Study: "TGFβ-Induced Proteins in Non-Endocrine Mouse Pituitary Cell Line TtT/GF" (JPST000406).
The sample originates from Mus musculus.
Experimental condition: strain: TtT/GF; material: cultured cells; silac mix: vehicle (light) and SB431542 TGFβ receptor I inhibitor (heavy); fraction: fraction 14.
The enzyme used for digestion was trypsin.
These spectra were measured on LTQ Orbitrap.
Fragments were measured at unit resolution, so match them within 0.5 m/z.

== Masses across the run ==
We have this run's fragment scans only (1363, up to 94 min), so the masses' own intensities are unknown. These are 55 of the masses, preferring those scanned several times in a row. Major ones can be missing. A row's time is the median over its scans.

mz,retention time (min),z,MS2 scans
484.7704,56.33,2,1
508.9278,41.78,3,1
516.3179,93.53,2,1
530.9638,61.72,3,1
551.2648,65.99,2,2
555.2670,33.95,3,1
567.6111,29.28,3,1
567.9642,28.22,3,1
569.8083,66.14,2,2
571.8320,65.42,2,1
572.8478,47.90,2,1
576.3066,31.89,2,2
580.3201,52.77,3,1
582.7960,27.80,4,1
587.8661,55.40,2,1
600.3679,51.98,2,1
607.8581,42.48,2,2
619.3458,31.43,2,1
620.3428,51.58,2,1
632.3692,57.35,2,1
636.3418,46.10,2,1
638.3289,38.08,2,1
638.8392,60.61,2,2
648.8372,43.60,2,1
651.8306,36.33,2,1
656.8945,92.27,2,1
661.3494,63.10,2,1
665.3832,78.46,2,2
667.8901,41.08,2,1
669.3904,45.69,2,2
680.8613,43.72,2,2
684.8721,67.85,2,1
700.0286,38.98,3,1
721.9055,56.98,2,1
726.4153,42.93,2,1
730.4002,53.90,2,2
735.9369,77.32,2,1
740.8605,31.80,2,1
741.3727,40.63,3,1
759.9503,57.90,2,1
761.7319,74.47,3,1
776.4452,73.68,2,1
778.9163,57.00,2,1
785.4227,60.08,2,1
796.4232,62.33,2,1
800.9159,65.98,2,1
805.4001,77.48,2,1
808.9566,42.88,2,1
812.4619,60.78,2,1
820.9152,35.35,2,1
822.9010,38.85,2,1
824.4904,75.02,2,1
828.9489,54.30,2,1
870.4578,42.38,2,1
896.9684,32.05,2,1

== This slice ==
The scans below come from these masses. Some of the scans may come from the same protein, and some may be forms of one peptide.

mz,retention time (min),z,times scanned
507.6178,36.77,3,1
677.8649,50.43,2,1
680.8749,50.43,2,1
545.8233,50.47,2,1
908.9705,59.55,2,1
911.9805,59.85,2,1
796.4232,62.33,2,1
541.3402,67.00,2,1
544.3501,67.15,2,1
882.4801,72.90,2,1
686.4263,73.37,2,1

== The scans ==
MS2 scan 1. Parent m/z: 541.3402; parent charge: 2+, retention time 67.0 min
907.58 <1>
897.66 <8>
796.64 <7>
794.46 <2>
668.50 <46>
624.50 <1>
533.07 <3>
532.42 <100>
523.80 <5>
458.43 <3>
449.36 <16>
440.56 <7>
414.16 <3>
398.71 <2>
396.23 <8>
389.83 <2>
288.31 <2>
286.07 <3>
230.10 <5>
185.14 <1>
Proposed peptide: ALTQPLGLLR, probability 99%
Explained peaks:
288.31	y2
458.43	y4
668.50	y6
796.64	y7
897.66	y8
449.36	y8^2
185.14	b2
414.16	b4
624.50	b6
794.46	b8
907.58	b9
396.23	b4-H2O
532.42	prec-H2O^2

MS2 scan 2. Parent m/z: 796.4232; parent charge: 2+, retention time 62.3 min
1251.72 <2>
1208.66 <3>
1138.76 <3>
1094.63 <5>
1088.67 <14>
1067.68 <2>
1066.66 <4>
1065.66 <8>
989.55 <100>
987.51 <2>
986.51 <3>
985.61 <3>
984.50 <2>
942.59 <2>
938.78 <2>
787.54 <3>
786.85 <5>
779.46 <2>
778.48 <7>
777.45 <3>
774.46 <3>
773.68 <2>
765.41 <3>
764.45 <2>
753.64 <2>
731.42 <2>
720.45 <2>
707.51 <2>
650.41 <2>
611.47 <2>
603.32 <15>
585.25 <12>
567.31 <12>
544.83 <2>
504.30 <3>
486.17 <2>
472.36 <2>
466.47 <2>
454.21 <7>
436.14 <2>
Proposed peptide: AMSTLVPQGGPVLC[Carbamidomethyl]R[Label:13C(6)], probability 99%
Explained peaks:
454.21	y3
650.41	y5
989.55	y9
1088.67	y10
504.30	b5
603.32	b6
1138.76	b12
1251.72	b13
585.25	b6-H2O
787.54	prec-H2O^2

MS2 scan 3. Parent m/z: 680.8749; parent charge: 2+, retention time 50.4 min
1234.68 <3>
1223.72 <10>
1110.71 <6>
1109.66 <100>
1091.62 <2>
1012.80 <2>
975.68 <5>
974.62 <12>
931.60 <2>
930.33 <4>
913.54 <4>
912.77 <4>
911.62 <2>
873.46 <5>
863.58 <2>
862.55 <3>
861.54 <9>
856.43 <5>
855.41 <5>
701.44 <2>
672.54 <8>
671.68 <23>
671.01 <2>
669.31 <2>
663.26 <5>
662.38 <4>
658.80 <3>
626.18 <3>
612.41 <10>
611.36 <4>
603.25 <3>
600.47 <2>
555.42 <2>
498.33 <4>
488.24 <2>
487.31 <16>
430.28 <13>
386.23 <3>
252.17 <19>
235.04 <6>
Proposed peptide: HNPTSNVLFLGR[Label:13C(6)], probability 99%
Explained peaks:
498.33	y4
611.36	y5
911.62	y8
1109.66	y10
1223.72	y11
612.41	y11^2
252.17	b2
1091.62	y10-H2O
235.04	b2-NH3
671.68	prec-H2O^2
1110.71	y10 M+1

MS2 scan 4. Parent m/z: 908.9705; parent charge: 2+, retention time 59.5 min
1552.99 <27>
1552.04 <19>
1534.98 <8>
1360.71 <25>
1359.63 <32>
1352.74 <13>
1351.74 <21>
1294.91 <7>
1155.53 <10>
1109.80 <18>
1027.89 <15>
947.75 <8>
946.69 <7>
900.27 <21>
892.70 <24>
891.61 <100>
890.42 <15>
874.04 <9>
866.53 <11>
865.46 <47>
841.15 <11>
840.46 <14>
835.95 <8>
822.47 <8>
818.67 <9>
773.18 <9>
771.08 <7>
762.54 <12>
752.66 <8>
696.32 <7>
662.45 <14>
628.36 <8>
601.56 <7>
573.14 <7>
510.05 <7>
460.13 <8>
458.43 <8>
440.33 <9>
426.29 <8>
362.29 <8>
Proposed peptide: HQSLGGQYGVQGFPTIK, probability 99%
Explained peaks:
458.43	y4
662.45	y6
946.69	y9
1109.80	y10
1294.91	y12
1351.74	y13
1552.04	y15
840.46	y16^2
1155.53	b11
1359.63	b13
835.95	b16^2
440.33	y4-H2O
1534.98	y15-NH3
900.27	prec-H2O^2
1352.74	y13 M+1
1360.71	b13 M+1

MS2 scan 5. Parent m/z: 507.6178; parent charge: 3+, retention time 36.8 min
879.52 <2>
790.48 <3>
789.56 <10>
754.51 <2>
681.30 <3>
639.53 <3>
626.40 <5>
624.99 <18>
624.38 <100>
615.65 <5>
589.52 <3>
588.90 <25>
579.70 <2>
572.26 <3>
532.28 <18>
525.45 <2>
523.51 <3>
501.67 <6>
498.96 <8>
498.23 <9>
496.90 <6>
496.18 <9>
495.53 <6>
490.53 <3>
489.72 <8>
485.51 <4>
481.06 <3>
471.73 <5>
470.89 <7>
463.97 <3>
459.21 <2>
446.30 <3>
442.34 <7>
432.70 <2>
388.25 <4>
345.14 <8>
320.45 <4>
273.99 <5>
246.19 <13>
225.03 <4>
Proposed peptide: C[Carbamidomethyl]LALATHDNPLK[Label:13C(6)]R[Label:13C(6)], probability 99%
Explained peaks:
525.45	y4
639.53	y5
754.51	y6
446.30	y7^2
496.90	y8^2
532.28	y9^2
588.90	y10^2
624.38	y11^2
273.99	b2
345.14	b3
498.96	b9^2
489.72	b9-H2O^2
246.19	a2

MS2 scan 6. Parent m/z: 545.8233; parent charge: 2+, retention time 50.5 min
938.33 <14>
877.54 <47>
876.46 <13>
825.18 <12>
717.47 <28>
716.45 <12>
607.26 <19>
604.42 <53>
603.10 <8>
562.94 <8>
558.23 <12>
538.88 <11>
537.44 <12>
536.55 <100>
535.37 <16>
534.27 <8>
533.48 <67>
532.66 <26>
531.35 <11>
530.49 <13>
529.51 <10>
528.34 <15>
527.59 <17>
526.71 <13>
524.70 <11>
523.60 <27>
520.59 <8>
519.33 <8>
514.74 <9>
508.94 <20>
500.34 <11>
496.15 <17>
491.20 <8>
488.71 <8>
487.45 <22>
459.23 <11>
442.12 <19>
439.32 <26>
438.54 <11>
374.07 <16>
Proposed peptide: VNC[Carbamidomethyl]LAPGLIK[Label:13C(6)], probability 99%
Explained peaks:
533.48	y5
604.42	y6
717.47	y7
877.54	y8
439.32	y8^2
374.07	b3
558.23	b5
938.33	b9
459.23	a4
536.55	prec-H2O^2

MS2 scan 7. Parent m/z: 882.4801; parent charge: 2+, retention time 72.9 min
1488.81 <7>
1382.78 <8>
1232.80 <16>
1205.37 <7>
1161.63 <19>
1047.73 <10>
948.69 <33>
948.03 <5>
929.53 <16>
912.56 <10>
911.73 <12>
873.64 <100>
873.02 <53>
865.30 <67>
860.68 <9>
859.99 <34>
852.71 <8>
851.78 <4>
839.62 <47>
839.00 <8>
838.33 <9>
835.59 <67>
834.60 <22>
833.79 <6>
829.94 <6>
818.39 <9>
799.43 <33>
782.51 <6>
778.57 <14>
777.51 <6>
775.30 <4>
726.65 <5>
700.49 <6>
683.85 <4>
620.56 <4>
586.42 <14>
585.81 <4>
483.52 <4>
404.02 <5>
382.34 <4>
Proposed peptide: QFGAQANVIGPWIQTK[Label:13C(6)], probability 99%
Explained peaks:
382.34	y3
778.57	y6
835.59	y7
948.69	y8
1047.73	y9
1161.63	y10
1232.80	y11
1488.81	y14
929.53	b9
1382.78	b13
586.42	b6-NH3
700.49	b7-NH3
799.43	b8-NH3
818.39	y15^2 or y7-NH3
873.64	prec-H2O^2

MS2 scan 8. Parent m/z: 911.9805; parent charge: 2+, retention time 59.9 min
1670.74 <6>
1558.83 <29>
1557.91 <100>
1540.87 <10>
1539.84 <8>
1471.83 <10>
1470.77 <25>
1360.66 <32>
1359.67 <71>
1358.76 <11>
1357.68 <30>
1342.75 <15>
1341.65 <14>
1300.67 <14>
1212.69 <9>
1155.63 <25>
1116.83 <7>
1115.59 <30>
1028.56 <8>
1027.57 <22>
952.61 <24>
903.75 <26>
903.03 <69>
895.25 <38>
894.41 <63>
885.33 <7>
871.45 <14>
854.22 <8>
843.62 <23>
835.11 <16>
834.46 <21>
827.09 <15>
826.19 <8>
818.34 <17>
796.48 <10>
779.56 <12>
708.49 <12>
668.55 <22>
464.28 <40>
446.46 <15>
Compared with scan 4, this peptide measures about 6.02 Da heavier. Recurring here: scan 4's b11 and b13. Moved by the same mass: scan 4's y4 to 464.28, y6 to 668.55, y9 to 952.61, y10 to 1115.59, y12 to 1300.67.
Proposed peptide: HQSLGGQYGVQGFPTIK[Label:13C(6)], probability 99%
Explained peaks:
464.28	y4
668.55	y6
796.48	y7
952.61	y9
1115.59	y10
1300.67	y12
1357.68	y13
1470.77	y14
1557.91	y15
843.62	y16^2
708.49	b7
871.45	b8
1027.57	b10
1155.63	b11
1212.69	b12
1359.67	b13
1670.74	b16
446.46	y4-H2O
834.46	y16-H2O^2
854.22	b8-NH3
1341.65	b13-H2O
1342.75	b13-NH3
1539.84	b15-H2O or y15-H2O
1540.87	y15-NH3 or b15-NH3
903.03	prec-H2O^2
1028.56	b10 M+1
1358.76	y13 M+1
1360.66	b13 M+1
1471.83	y14 M+1
1558.83	y15 M+1

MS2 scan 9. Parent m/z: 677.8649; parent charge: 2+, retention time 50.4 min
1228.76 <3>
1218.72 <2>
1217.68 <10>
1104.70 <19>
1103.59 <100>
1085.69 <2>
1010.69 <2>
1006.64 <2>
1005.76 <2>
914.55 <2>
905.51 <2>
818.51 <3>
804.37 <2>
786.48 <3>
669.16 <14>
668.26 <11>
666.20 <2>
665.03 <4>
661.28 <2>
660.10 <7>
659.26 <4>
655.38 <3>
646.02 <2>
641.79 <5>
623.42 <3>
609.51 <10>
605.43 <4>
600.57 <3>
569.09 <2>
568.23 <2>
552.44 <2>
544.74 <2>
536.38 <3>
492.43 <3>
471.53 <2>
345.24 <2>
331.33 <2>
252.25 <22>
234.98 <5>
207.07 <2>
Relative to scan 3, this peptide measures about 6.02 Da lighter. The peaks in common include that scan's b2. Moved by the same mass: scan 3's y4 to 492.43, y5 to 605.43, y8 to 905.51, y10 to 1103.59, y11 to 1217.68.
Proposed peptide: HNPTSNVLFLGR, probability 99%
Explained peaks:
345.24	y3
492.43	y4
605.43	y5
818.51	y7
905.51	y8
1006.64	y9
1103.59	y10
1217.68	y11
609.51	y11^2
252.25	b2
234.98	b2-NH3
623.42	a6
669.16	prec-H2O^2
1104.70	y10 M+1
1218.72	y11 M+1

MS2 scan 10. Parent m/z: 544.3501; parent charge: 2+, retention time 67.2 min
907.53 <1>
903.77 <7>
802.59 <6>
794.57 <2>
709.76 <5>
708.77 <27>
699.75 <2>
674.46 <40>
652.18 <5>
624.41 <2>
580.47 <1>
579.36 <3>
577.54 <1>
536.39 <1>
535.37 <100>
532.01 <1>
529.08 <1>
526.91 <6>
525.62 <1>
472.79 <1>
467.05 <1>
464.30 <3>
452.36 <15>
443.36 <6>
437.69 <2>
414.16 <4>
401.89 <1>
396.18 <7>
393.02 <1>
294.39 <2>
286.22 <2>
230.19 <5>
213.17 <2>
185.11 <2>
Against scan 1, this peptide measures about 6.02 Da heavier. Recurring here: that scan's b2, b4, b6 and b8. Moved by the same mass: that scan's y2 to 294.39, y4 to 464.30, y6 to 674.46, y7 to 802.59, y8 to 903.77.
Proposed peptide: ALTQPLGLLR[Label:13C(6)], probability 99%
Explained peaks:
294.39	y2
464.30	y4
674.46	y6
802.59	y7
903.77	y8
452.36	y8^2
185.11	b2
286.22	b3
414.16	b4
624.41	b6
794.57	b8
443.36	y8-H2O^2
396.18	b4-H2O
535.37	prec-H2O^2

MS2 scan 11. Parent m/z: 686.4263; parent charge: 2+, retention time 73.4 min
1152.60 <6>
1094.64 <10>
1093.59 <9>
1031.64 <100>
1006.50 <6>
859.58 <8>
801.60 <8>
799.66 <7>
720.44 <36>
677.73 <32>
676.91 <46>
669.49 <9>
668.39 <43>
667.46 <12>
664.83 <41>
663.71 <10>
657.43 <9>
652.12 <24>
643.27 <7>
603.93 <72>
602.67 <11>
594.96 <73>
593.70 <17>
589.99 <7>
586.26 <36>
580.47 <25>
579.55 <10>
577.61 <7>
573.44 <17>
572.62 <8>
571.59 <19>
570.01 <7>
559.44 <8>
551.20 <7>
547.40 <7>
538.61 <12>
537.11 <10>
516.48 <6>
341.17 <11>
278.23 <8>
Proposed peptide: VLQPTIFPVVPR[Label:13C(6)], probability 70%
Explained peaks:
278.23	y2
573.44	y5
720.44	y6
1031.64	y9
516.48	y9^2
580.47	y10^2
341.17	b3
1094.64	b10

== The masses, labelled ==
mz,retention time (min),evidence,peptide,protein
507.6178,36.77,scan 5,C[Carbamidomethyl]LALATHDNPLK[Label:13C(6)]R[Label:13C(6)],Atp2a2
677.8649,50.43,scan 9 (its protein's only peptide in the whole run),HNPTSNVLFLGR,Serpinb1a (rests on one peptide)
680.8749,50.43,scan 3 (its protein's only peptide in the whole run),HNPTSNVLFLGR[Label:13C(6)],Serpinb1a (rests on one peptide)
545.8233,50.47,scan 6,VNC[Carbamidomethyl]LAPGLIK[Label:13C(6)],Dhrs4
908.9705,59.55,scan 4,HQSLGGQYGVQGFPTIK,Pdia6
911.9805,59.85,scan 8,HQSLGGQYGVQGFPTIK[Label:13C(6)],Pdia6
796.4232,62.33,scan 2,AMSTLVPQGGPVLC[Carbamidomethyl]R[Label:13C(6)],Mta2
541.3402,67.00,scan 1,ALTQPLGLLR,Myadm
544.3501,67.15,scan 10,ALTQPLGLLR[Label:13C(6)],Myadm
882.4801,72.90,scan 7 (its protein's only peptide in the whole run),QFGAQANVIGPWIQTK[Label:13C(6)],Actn1 (rests on one peptide)
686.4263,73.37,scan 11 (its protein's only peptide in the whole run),VLQPTIFPVVPR[Label:13C(6)] (uncertain),"Acsl1, if the peptide is right (rests on one peptide)"